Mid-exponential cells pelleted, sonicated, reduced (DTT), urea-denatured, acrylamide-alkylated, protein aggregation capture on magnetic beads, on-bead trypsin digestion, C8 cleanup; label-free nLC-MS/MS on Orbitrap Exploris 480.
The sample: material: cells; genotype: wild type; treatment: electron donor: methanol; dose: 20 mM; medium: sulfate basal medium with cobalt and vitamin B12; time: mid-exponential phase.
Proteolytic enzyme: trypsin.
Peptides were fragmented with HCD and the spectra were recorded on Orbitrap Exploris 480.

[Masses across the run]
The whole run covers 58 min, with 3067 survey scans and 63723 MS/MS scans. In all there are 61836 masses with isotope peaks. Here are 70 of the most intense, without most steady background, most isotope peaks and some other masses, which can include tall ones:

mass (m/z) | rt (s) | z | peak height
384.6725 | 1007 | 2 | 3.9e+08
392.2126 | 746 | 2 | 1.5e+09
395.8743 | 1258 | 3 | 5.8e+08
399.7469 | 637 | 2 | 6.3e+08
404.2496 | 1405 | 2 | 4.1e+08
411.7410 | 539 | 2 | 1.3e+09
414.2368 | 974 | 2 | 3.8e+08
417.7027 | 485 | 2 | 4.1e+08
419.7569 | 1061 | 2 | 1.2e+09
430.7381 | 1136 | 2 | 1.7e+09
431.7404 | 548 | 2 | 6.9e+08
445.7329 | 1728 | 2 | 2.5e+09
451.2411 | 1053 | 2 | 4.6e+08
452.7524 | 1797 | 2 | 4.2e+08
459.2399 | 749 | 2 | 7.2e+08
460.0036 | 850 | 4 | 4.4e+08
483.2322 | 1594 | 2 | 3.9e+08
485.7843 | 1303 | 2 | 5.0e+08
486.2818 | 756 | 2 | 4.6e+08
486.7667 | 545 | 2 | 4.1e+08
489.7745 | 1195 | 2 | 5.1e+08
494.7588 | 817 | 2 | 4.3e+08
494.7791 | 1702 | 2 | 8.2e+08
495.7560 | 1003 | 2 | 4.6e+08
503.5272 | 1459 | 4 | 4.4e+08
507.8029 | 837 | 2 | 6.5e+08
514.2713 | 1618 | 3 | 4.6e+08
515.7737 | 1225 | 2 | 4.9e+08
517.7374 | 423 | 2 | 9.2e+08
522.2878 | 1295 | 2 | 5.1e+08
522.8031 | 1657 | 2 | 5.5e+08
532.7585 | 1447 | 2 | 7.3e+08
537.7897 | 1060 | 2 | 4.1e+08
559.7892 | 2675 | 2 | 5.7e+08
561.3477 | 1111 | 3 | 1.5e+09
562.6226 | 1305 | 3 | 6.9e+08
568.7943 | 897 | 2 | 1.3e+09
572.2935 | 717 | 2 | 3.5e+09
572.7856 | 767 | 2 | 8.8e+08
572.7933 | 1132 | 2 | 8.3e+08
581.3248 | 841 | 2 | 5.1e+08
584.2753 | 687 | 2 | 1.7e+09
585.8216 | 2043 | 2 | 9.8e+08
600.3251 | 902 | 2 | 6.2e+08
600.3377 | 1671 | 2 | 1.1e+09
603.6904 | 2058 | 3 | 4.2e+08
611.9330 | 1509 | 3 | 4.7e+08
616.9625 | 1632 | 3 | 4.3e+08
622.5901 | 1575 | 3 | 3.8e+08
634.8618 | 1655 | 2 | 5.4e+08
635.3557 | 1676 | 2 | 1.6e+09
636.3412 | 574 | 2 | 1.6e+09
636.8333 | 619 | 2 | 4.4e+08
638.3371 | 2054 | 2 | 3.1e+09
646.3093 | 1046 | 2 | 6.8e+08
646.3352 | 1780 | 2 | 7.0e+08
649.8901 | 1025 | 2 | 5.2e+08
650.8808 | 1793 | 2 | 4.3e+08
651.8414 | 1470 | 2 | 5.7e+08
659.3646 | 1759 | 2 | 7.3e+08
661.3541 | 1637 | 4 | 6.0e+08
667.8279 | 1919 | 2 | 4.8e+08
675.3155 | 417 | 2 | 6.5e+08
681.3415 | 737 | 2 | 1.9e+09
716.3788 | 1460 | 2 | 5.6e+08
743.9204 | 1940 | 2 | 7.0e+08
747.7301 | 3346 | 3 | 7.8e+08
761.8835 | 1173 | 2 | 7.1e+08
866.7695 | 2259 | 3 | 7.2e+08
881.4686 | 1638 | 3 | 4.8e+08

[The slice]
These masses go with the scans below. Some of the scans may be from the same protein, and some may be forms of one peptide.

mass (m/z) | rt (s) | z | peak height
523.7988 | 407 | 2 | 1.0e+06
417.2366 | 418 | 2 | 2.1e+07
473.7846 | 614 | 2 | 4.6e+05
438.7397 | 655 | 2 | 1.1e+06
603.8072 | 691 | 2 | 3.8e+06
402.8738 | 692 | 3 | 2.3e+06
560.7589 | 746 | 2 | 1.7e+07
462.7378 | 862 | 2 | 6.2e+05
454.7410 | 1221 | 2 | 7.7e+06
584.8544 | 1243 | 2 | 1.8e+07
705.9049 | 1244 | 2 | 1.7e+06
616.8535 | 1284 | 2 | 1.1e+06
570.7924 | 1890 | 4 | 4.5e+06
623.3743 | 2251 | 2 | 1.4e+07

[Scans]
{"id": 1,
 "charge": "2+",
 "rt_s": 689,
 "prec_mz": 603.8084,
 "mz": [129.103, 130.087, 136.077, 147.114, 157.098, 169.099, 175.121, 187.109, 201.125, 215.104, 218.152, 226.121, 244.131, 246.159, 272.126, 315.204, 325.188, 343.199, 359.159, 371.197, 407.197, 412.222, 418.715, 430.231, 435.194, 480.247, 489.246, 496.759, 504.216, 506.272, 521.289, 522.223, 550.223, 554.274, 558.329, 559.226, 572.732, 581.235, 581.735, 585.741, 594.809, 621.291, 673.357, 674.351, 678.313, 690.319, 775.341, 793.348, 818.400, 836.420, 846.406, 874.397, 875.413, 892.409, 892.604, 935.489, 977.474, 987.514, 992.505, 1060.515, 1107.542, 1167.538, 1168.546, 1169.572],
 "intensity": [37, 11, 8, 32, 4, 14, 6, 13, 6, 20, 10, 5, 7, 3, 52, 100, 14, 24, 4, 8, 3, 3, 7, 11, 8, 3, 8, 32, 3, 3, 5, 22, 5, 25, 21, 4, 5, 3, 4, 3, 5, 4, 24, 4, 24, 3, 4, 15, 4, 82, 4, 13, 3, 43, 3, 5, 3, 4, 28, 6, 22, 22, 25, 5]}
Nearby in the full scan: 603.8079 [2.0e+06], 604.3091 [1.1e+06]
Identified fragments: y1-H2O = 129.103, y1-NH3 = 130.087, immonium Y = 136.077, y1 = 147.114, int. GV = 157.098, int. PA = 169.099, a2 = 187.109, y2-NH3 = 201.125, b2 = 215.104, y2 = 218.152, a3 = 244.131, b3 = 272.126, y3 = 315.204, a4 = 343.199, int. DKD = 359.159, b4 = 371.197, int. YDK = 407.197, y4-H2O = 412.222, y7 2+ = 418.715, y4 = 430.231, y9 2+ = 496.759, int. YDKD = 522.223, y10 2+ = 554.274, y5 = 558.329, p-H2O 2+ = 594.809, y6 = 673.357, y7-H2O = 818.400, y7 = 836.420, b8-H2O = 874.397, b8 = 892.409, y8 = 935.489, y9 = 992.505, y10 = 1107.542
Proposed peptide: VDGVYDKDPAK
Reliability: almost certain

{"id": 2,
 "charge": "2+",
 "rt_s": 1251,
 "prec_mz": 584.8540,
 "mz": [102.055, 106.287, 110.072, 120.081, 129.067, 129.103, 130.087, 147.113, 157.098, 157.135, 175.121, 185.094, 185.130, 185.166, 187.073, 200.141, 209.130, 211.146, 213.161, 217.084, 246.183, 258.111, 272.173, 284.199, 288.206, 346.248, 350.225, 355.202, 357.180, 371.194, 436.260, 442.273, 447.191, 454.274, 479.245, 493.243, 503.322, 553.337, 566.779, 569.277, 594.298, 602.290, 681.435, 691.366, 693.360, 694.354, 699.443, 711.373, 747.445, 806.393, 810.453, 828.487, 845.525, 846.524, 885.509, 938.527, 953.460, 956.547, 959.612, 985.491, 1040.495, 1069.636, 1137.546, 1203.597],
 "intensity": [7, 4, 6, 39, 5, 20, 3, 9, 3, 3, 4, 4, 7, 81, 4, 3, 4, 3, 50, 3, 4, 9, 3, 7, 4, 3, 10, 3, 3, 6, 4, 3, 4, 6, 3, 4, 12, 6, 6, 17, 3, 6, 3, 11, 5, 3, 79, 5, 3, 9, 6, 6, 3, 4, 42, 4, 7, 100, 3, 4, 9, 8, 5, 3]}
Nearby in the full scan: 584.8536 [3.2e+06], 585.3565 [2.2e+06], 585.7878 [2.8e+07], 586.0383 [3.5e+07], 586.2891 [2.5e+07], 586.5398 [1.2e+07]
Identified fragments: immonium E = 102.055, int. AG = 129.067, y1-H2O = 129.103, y1-NH3 = 130.087, y1 = 147.113, int. VG = 157.098, int. LA-CO = 157.135, int. LA = 185.130, a2 = 185.166, int. GE = 187.073, b2 = 213.161, y2 = 246.183, int. AGE = 258.111, b3 = 284.199, y7 2+ = 350.225, int. PVGT = 355.202, int. LAGE = 371.194, y5 = 503.322, int. PVGTVV = 553.337, y7-H2O = 681.435, y7 = 699.443, y8 = 828.487, y9 = 885.509, y10-H2O = 938.527, y10 = 956.547, y11 = 1069.636
Proposed peptide: VLAGEPVGTVVK
Reliability: almost certain
Probably mixed in: LKHFENSEFAPSFDSEEAKK, charge 4, m/z 585.79; its peaks: y3 = 346.248, y6 = 691.366, y7 = 806.393, y8 = 953.460, y9 = 1040.495, y10 = 1137.546

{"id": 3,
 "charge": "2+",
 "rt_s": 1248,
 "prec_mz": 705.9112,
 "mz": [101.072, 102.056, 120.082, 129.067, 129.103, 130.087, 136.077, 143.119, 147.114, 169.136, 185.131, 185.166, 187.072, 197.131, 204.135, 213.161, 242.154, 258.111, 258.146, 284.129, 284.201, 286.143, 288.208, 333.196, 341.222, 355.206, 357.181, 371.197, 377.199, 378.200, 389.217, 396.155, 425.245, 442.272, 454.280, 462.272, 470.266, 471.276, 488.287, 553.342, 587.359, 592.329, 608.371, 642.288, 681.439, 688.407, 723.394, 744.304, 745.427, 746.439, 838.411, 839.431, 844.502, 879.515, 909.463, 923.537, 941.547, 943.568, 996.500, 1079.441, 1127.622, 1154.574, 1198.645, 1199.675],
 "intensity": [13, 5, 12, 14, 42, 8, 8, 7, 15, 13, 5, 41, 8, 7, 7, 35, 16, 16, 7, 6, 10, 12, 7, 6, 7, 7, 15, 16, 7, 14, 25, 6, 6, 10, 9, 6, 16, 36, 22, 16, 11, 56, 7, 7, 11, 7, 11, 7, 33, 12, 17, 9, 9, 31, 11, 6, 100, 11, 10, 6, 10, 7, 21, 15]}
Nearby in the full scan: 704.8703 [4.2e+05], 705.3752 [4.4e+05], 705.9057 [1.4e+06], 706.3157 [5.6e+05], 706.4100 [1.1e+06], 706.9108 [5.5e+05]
Against scan 2, this peptide measures about 242.11 Da heavier. Recurring here: scan 2's b2 and b3. Moved by the same mass, divided by the ion's charge: that scan's y2 to 488.287 (y5 here), y5 to 745.427 (y8 here), y7 to 941.547 (y10 here), y7 2+ to 471.276 (y10 2+ here), y9 to 1127.622 (y12 here).
Identified fragments: immonium Q = 101.072, immonium E = 102.056, y1-H2O = 129.067, int. PV-CO = 169.136, int. LA = 185.131, a2 = 185.166, y2-NH3 = 187.072, int. PV = 197.131, b2 = 213.161, int. LAG = 242.154, int. AGE = 258.111, int. VGT = 258.146, int. GEP = 284.129, b3 = 284.201, b4 = 341.222, int. LAGE = 371.197, y4 = 389.217, a5 = 442.272, y10-H2O 2+ = 462.272, b5 = 470.266, y10 2+ = 471.276, y5 = 488.287, int. PVGTVV = 553.342, y6 = 587.359, y7 = 688.407, b8 = 723.394, y8 = 745.427, y9 = 844.502, b10 = 923.537, y10 = 941.547, y12 = 1127.622, y13 = 1198.645
Proposed peptide: VLAGEPVGTVVKGGQ
Reliability: highly likely

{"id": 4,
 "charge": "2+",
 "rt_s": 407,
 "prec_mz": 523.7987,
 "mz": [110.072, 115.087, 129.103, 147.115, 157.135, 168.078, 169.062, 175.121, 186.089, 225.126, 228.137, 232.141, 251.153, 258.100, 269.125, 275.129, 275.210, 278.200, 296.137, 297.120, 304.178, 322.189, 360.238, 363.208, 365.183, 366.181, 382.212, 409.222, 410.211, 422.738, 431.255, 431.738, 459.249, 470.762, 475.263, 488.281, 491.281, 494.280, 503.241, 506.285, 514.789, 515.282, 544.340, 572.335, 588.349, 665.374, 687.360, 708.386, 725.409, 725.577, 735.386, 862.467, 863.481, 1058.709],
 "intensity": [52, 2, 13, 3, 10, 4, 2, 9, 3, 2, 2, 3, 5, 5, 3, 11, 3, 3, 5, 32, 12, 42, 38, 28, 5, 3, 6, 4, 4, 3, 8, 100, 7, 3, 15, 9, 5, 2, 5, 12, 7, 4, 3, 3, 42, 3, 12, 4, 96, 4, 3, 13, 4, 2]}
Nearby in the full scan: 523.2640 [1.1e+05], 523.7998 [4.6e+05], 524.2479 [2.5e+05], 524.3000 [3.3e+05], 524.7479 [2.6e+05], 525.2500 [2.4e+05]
Identified fragments: immonium H = 110.072, a2 = 157.135, y1 = 175.121, y2 = 232.141, int. LH = 251.153, int. HH = 275.129, b3-H2O = 304.178, b3 = 322.189, y3 = 360.238, y6 2+ = 363.208, int. HLD = 366.181, a4 = 431.255, y7 2+ = 431.738, b4 = 459.249, y4 = 475.263, y8 2+ = 488.281, int. HHLD = 503.241, p-H2O 2+ = 514.789, p-NH3 2+ = 515.282, a5 = 544.340, b5 = 572.335, y5 = 588.349, b6 = 687.360, y6-NH3 = 708.386, y6 = 725.409, y7 = 862.467
Proposed peptide: ALHHLDKGR
Reliability: almost certain

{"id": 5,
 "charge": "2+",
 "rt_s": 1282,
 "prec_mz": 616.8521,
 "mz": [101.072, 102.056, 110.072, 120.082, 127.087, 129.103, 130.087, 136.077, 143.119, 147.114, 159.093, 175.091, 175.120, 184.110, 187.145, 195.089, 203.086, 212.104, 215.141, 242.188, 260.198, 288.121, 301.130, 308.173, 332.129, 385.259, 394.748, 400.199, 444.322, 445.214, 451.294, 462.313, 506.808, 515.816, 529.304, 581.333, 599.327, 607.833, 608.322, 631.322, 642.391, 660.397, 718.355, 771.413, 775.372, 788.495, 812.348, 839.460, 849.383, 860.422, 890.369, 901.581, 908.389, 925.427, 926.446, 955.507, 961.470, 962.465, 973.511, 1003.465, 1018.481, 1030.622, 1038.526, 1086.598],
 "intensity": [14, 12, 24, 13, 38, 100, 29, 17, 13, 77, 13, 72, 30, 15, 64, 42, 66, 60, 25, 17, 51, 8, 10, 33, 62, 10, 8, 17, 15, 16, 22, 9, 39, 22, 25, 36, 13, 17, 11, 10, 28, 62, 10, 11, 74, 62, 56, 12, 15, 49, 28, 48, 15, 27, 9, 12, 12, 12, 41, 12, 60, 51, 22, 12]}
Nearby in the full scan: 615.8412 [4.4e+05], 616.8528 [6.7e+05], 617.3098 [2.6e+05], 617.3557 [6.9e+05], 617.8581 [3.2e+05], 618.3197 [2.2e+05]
Identified fragments: immonium E = 102.056, y1-H2O = 129.103, y1-NH3 = 130.087, y1 = 147.114, a2 = 175.091, b2 = 203.086, y2-H2O = 242.188, y2 = 260.198, int. SEA = 288.121, b3 = 332.129, y7 2+ = 394.748, y4 = 444.322, b4 = 445.214, y8 2+ = 451.294, y9-H2O 2+ = 506.808, y9 2+ = 515.816, y10 2+ = 581.333, y6-H2O = 642.391, y6 = 660.397, y7 = 788.495, b8 = 860.422, y8 = 901.581, b9-H2O = 955.507, b9 = 973.511, y9 = 1030.622, b10 = 1086.598
Proposed peptide: AMELKSEAILK
Reliability: almost certain

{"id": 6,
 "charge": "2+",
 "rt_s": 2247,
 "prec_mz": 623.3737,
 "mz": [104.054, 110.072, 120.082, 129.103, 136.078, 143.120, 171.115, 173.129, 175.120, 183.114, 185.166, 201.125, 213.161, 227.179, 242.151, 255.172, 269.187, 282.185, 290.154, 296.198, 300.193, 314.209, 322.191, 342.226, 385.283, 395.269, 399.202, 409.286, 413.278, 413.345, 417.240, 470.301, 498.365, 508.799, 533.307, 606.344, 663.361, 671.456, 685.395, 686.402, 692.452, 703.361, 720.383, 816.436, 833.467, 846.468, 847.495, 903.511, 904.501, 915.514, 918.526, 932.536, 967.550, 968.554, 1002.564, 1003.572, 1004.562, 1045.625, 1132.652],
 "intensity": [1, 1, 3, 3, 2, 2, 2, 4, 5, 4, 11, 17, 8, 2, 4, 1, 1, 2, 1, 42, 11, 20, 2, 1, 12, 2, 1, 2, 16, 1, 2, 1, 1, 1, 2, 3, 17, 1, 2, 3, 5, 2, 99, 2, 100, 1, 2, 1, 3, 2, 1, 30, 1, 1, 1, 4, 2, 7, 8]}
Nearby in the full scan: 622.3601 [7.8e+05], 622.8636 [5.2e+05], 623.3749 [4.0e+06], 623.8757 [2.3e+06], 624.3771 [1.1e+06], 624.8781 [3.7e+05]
Identified fragments: immonium F = 120.082, int. IG-CO = 143.120, int. IG = 171.115, a2 = 173.129, y1 = 175.120, b2-H2O = 183.114, int. LV-CO = 185.166, b2 = 201.125, int. LV = 213.161, int. SLV-H2O = 282.185, b3-H2O = 296.198, int. SLV = 300.193, b3 = 314.209, y2 = 322.191, a4 = 385.283, b4-H2O = 395.269, b4 = 413.278, y8 2+ = 417.240, y5 = 606.344, y6 = 663.361, y7-NH3 = 703.361, y7 = 720.383, y8-NH3 = 816.436, y8 = 833.467, y9-NH3 = 915.514, y9 = 932.536, y10 = 1045.625, y11 = 1132.652
Proposed peptide: ISLVIGGGNIFR
Reliability: almost certain

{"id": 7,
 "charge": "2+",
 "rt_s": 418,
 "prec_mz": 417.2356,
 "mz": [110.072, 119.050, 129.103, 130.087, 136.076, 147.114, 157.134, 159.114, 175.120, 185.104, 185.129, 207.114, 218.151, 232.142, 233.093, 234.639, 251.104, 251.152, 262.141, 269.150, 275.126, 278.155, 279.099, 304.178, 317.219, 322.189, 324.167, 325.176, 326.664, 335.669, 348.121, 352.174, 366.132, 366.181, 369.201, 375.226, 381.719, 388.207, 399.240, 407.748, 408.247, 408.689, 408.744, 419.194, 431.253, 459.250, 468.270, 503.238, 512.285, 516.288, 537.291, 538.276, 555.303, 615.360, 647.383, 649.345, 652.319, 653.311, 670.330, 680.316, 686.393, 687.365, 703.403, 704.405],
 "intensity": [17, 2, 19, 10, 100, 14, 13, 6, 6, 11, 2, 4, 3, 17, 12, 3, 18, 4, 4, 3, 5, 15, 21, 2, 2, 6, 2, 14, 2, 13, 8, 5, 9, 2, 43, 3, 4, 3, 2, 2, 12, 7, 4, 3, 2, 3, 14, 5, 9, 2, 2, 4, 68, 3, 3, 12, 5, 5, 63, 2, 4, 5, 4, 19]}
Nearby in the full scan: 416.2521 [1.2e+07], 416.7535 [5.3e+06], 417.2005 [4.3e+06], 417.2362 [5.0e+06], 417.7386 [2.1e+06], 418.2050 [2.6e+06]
Compared with scan 4, this peptide measures about 213.13 Da lighter. The peaks in common include that scan's b3, b4 and b6. Moved by the same mass: scan 4's y3 to 147.114 (y1 here), y4 to 262.141 (y2 here), y5 to 375.226 (y3 here), y6 to 512.285 (y4 here), y7 to 649.345 (y5 here).
Identified fragments: immonium H = 110.072, y1-H2O = 129.103, y1-NH3 = 130.087, y1 = 147.114, a2 = 157.134, b2 = 185.129, y2 = 262.141, b3-H2O = 304.178, b3 = 322.189, y5 2+ = 325.176, y3 = 375.226, y6 2+ = 381.719, a4 = 431.253, b4 = 459.250, y4 = 512.285, y5 = 649.345, b6 = 687.365
Proposed peptide: ALHHLDK
Reliability: almost certain
Probably mixed in: YDSVHGR, charge 2, m/z 417.20; its peaks: y1 = 175.120, y2 = 232.142, b2 = 279.099, b3 = 366.132, y3 = 369.201, y4 = 468.270, y5 = 555.303, y6 = 670.330

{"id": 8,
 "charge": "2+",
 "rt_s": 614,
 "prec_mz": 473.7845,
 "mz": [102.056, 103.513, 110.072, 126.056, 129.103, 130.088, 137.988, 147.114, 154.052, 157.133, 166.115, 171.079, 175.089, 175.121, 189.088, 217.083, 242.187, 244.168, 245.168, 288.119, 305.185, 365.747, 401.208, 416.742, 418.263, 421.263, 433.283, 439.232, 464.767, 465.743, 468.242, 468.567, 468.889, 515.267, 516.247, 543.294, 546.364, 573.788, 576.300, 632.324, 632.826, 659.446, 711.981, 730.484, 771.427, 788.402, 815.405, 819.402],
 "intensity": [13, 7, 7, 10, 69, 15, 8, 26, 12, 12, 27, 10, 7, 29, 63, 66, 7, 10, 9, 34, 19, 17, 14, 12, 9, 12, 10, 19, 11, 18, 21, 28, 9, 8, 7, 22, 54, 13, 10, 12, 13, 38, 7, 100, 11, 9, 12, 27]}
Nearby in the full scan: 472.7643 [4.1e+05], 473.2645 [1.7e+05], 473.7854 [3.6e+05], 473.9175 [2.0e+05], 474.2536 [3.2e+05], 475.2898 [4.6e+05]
Identified fragments: immonium E = 102.056, y1-H2O = 129.103, y1-NH3 = 130.088, y1 = 147.114, a2 = 189.088, b2 = 217.083, int. LK = 242.187, b3 = 288.119, y3 = 305.185, y7 2+ = 365.747, b4 = 401.208, y8-H2O 2+ = 421.263, y4 = 433.283, y5 = 546.364, y6 = 659.446, y7 = 730.484
Proposed peptide: SEAILKGTK
Reliability: almost certain

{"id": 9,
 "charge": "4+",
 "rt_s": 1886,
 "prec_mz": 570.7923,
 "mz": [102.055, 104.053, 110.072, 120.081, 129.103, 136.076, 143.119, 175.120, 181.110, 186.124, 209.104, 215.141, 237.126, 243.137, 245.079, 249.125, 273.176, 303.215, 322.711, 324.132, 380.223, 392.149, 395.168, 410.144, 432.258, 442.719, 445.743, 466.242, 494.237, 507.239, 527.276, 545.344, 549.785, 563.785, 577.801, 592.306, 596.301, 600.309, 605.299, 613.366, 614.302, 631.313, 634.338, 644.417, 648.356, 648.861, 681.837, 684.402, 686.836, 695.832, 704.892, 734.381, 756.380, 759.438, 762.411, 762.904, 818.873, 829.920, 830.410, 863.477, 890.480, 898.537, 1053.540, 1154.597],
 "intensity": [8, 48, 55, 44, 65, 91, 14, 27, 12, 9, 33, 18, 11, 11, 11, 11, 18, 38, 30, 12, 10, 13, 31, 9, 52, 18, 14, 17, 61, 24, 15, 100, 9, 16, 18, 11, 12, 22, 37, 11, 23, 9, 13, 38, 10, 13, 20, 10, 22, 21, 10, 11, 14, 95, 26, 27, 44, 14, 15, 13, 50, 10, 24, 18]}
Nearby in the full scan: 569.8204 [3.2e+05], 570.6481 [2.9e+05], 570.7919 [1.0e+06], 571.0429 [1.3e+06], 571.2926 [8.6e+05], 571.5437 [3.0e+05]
Identified fragments: immonium E = 102.055, immonium M = 104.053, immonium H = 110.072, immonium F = 120.081, immonium Y = 136.076, y1 = 175.120, a2 = 181.110, b2 = 209.104, int. LT = 215.141, int. EL = 243.137, int. DE = 245.079, y4 2+ = 273.176, y2 = 303.215, y5 2+ = 322.711, b3 = 324.132, y6 2+ = 380.223, int. FDE = 392.149, b4 = 395.168, y3 = 432.258, b8 2+ = 442.719, y7 2+ = 445.743, y11 3+ = 466.242, b5 = 494.237, b9 2+ = 507.239, y8 2+ = 527.276, y4 = 545.344, b10 2+ = 563.785, y9 2+ = 577.801, y14 3+ = 596.301, b6-NH3 = 605.299, b11 2+ = 614.302, y10 2+ = 634.338, y5 = 644.417, b12-H2O 2+ = 686.836, b12 2+ = 695.832, y12 2+ = 756.380, y6 = 759.438, b14 2+ = 818.873, y13 2+ = 829.920, y7 = 890.480, y8 = 1053.540, y9 = 1154.597
Proposed peptide: HADAVKFDELTYMDVLEKR
Reliability: almost certain

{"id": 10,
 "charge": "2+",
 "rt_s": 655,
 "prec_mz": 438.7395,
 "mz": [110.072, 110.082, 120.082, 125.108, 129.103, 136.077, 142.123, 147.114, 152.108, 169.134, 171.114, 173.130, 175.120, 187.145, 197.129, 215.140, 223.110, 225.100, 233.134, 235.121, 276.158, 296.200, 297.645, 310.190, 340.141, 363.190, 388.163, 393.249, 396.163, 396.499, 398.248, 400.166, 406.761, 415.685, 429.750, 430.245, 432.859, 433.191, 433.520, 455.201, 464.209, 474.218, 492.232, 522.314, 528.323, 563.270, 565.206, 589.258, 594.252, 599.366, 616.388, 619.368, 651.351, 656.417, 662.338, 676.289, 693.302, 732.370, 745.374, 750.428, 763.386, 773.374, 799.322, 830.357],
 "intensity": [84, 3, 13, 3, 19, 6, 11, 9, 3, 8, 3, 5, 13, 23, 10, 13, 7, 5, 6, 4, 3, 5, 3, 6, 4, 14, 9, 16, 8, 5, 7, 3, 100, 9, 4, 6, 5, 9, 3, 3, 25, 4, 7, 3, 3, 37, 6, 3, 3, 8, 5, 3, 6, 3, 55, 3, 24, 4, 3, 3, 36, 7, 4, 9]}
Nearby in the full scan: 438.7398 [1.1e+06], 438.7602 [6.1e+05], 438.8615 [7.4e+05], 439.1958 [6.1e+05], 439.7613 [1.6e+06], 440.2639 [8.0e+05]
Identified fragments: y1-H2O = 129.103, y1 = 147.114, a2 = 187.145, b2-H2O = 197.129, b2 = 215.140, y2 = 276.158, b3-H2O = 296.200, y3 = 363.190, y4-H2O = 474.218, y4 = 492.232, y5 = 563.270, y6 = 662.338, y7-H2O = 745.374, y7 = 763.386
Proposed peptide: LTVAESEK
Reliability: almost certain

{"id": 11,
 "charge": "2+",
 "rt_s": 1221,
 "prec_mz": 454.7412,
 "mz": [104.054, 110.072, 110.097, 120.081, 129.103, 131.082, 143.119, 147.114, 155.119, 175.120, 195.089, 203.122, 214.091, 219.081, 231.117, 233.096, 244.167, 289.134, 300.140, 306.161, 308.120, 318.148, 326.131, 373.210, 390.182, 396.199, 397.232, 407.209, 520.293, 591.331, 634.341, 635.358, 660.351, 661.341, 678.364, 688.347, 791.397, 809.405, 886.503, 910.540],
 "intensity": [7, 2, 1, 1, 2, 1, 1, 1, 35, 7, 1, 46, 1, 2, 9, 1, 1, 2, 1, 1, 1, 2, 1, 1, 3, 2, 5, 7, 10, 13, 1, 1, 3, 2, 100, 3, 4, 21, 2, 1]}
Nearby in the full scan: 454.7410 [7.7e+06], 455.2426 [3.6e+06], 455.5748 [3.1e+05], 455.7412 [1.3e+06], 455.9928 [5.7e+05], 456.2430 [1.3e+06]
Identified fragments: immonium M = 104.054, y1 = 175.120, a2 = 203.122, int. MS = 219.081, b2 = 231.117, int. TM = 233.096, y2-NH3 = 289.134, b3-H2O = 300.140, y2 = 306.161, b3 = 318.148, int. SAIT = 373.210, y3-NH3 = 390.182, y7-H2O 2+ = 396.199, y3 = 407.209, y4 = 520.293, y5 = 591.331, y6-H2O = 660.351, y6-NH3 = 661.341, y6 = 678.364, y7-H2O = 791.397, y7 = 809.405
Proposed peptide: VMSAITMR
Reliability: almost certain

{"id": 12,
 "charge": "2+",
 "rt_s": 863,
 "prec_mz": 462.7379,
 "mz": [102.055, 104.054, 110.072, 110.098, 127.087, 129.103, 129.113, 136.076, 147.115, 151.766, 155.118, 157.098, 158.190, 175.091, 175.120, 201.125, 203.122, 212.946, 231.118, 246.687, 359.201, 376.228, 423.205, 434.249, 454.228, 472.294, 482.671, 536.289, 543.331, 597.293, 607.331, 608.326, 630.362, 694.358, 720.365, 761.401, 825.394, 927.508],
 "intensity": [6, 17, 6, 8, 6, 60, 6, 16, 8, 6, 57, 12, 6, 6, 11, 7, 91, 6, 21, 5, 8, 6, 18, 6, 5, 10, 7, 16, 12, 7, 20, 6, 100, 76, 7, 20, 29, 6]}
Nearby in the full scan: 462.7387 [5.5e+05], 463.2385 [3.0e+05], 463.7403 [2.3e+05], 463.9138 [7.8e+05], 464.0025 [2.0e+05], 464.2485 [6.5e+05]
Compared with scan 11, this peptide measures about 15.99 Da heavier. The peaks in common include scan 11's b2 and y1. Shifted by that mass: scan 11's y3 to 423.205, y4 to 536.289, y5 to 607.331, y6 to 694.358, y7 to 825.394.
Identified fragments: immonium M = 104.054, immonium R = 129.113, y1 = 175.120, a2 = 203.122, b2 = 231.118, y3 = 423.205, p-NH3 2+ = 454.228, y4 = 536.289, y5-CH4SO = 543.331, y5 = 607.331, y6-CH4SO = 630.362, y6 = 694.358, y7-CH4SO = 761.401, y7 = 825.394
Proposed peptide: VMSAITM[+15.9949]R
Reliability: almost certain

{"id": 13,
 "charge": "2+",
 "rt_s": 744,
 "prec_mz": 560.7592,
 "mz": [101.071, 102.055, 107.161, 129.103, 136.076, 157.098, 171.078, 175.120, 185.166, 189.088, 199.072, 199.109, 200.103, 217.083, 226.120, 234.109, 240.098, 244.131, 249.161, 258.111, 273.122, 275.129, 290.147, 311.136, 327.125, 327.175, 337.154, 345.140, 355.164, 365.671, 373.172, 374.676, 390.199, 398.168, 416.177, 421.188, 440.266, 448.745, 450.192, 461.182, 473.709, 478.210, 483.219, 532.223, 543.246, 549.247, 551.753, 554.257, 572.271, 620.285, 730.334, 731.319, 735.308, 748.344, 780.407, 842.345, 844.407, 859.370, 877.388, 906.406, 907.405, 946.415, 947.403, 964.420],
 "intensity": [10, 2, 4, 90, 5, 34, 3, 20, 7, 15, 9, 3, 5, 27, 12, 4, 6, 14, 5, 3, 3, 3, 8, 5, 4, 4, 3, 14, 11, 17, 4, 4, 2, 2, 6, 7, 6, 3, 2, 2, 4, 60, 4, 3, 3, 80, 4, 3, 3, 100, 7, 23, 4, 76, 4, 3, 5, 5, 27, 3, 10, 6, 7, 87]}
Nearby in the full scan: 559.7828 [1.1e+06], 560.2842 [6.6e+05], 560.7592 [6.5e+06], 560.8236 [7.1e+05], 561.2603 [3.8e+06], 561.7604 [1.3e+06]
Identified fragments: immonium Q = 101.071, immonium E = 102.055, a2 = 129.103, b2 = 157.098, y1 = 175.120, int. SE-CO = 189.088, int. SE-H2O = 199.072, int. QA = 200.103, int. SE = 217.083, b3-H2O = 226.120, int. EQ-H2O = 240.098, b3 = 244.131, int. EQ = 258.111, y2-NH3 = 273.122, y5 2+ = 275.129, y2 = 290.147, int. SEQ = 345.140, b4-H2O = 355.164, y7-H2O 2+ = 365.671, b4 = 373.172, y7 2+ = 374.676, int. SEQA = 416.177, y3 = 421.188, y4-NH3 = 461.182, y9-H2O 2+ = 473.709, y4 = 478.210, b5-H2O = 483.219, y5-NH3 = 532.223, y5 = 549.247, p-H2O 2+ = 551.753, b6-H2O = 554.257, b6 = 572.271, y6 = 620.285, y7-H2O = 730.334, y7-NH3 = 731.319, y7 = 748.344, y8-H2O = 859.370, y8 = 877.388, y9-H2O = 946.415, y9 = 964.420
Proposed peptide: GVSEQAAGMDR
Reliability: almost certain

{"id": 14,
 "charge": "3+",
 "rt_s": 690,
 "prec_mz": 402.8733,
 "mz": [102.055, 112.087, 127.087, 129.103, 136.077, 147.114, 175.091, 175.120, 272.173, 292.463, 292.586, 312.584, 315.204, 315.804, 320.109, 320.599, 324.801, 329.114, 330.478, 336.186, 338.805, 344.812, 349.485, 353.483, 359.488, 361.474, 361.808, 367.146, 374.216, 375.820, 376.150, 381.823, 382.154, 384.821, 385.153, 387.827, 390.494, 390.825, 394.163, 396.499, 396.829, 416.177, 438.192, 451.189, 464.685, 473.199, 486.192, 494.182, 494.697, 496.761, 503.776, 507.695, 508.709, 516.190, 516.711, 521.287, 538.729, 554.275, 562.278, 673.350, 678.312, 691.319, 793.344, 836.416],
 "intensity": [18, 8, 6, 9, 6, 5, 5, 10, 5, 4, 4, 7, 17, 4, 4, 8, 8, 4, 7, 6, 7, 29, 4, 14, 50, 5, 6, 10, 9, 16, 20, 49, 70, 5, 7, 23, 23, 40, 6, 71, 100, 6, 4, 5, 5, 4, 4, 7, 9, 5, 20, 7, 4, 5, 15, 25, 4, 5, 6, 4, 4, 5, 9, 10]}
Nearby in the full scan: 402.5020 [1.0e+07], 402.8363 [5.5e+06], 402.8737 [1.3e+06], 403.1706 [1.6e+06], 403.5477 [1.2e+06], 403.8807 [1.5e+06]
The same neutral mass as scan 1, at another charge and at about the same time. Recurring here: scan 1's y1, y3, y6, y7, y9 2+ and y10 2+.
Identified fragments: y1-H2O = 129.103, immonium Y = 136.077, y1 = 147.114, y3 = 315.204, b8-NH3 2+ = 438.192, y9 2+ = 496.761, y10 2+ = 554.275, y6 = 673.350, y7 = 836.416
Proposed peptide: VDGVYDKDPAK
Reliability: highly likely

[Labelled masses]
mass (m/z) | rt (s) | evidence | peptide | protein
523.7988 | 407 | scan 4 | ALHHLDKGR | pyrH
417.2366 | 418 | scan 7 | ALHHLDK | pyrH
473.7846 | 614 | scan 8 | SEAILKGTK | pyrH
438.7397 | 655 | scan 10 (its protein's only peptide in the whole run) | LTVAESEK | DUF3124 domain-containing protein (A0A4P6HK07) (rests on one peptide)
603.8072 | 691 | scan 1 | VDGVYDKDPAK | pyrH
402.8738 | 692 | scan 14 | VDGVYDKDPAK | pyrH
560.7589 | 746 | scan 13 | GVSEQAAGMDR | pyrH
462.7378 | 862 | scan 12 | VMSAITM[+15.9949]R | pyrH
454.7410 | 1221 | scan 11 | VMSAITMR | pyrH
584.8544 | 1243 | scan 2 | VLAGEPVGTVVK | pyrH
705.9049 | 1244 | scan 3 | VLAGEPVGTVVKGGQ | pyrH
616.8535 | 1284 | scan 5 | AMELKSEAILK | pyrH
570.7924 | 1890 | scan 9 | HADAVKFDELTYMDVLEKR | pyrH
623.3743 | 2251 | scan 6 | ISLVIGGGNIFR | pyrH

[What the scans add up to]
- Scans 1, 2, 3, 4, 5, 6, 7, 8, 9, 11, 12, 13 and 14: 11 peptides of Uridylate kinase (pyrH, A0A4P6HH07, Solidesulfovibrio carbinolicus). These scans cover residues 48-70, 101-108, 119-127, 150-193 and 226-240 of its 240 residues.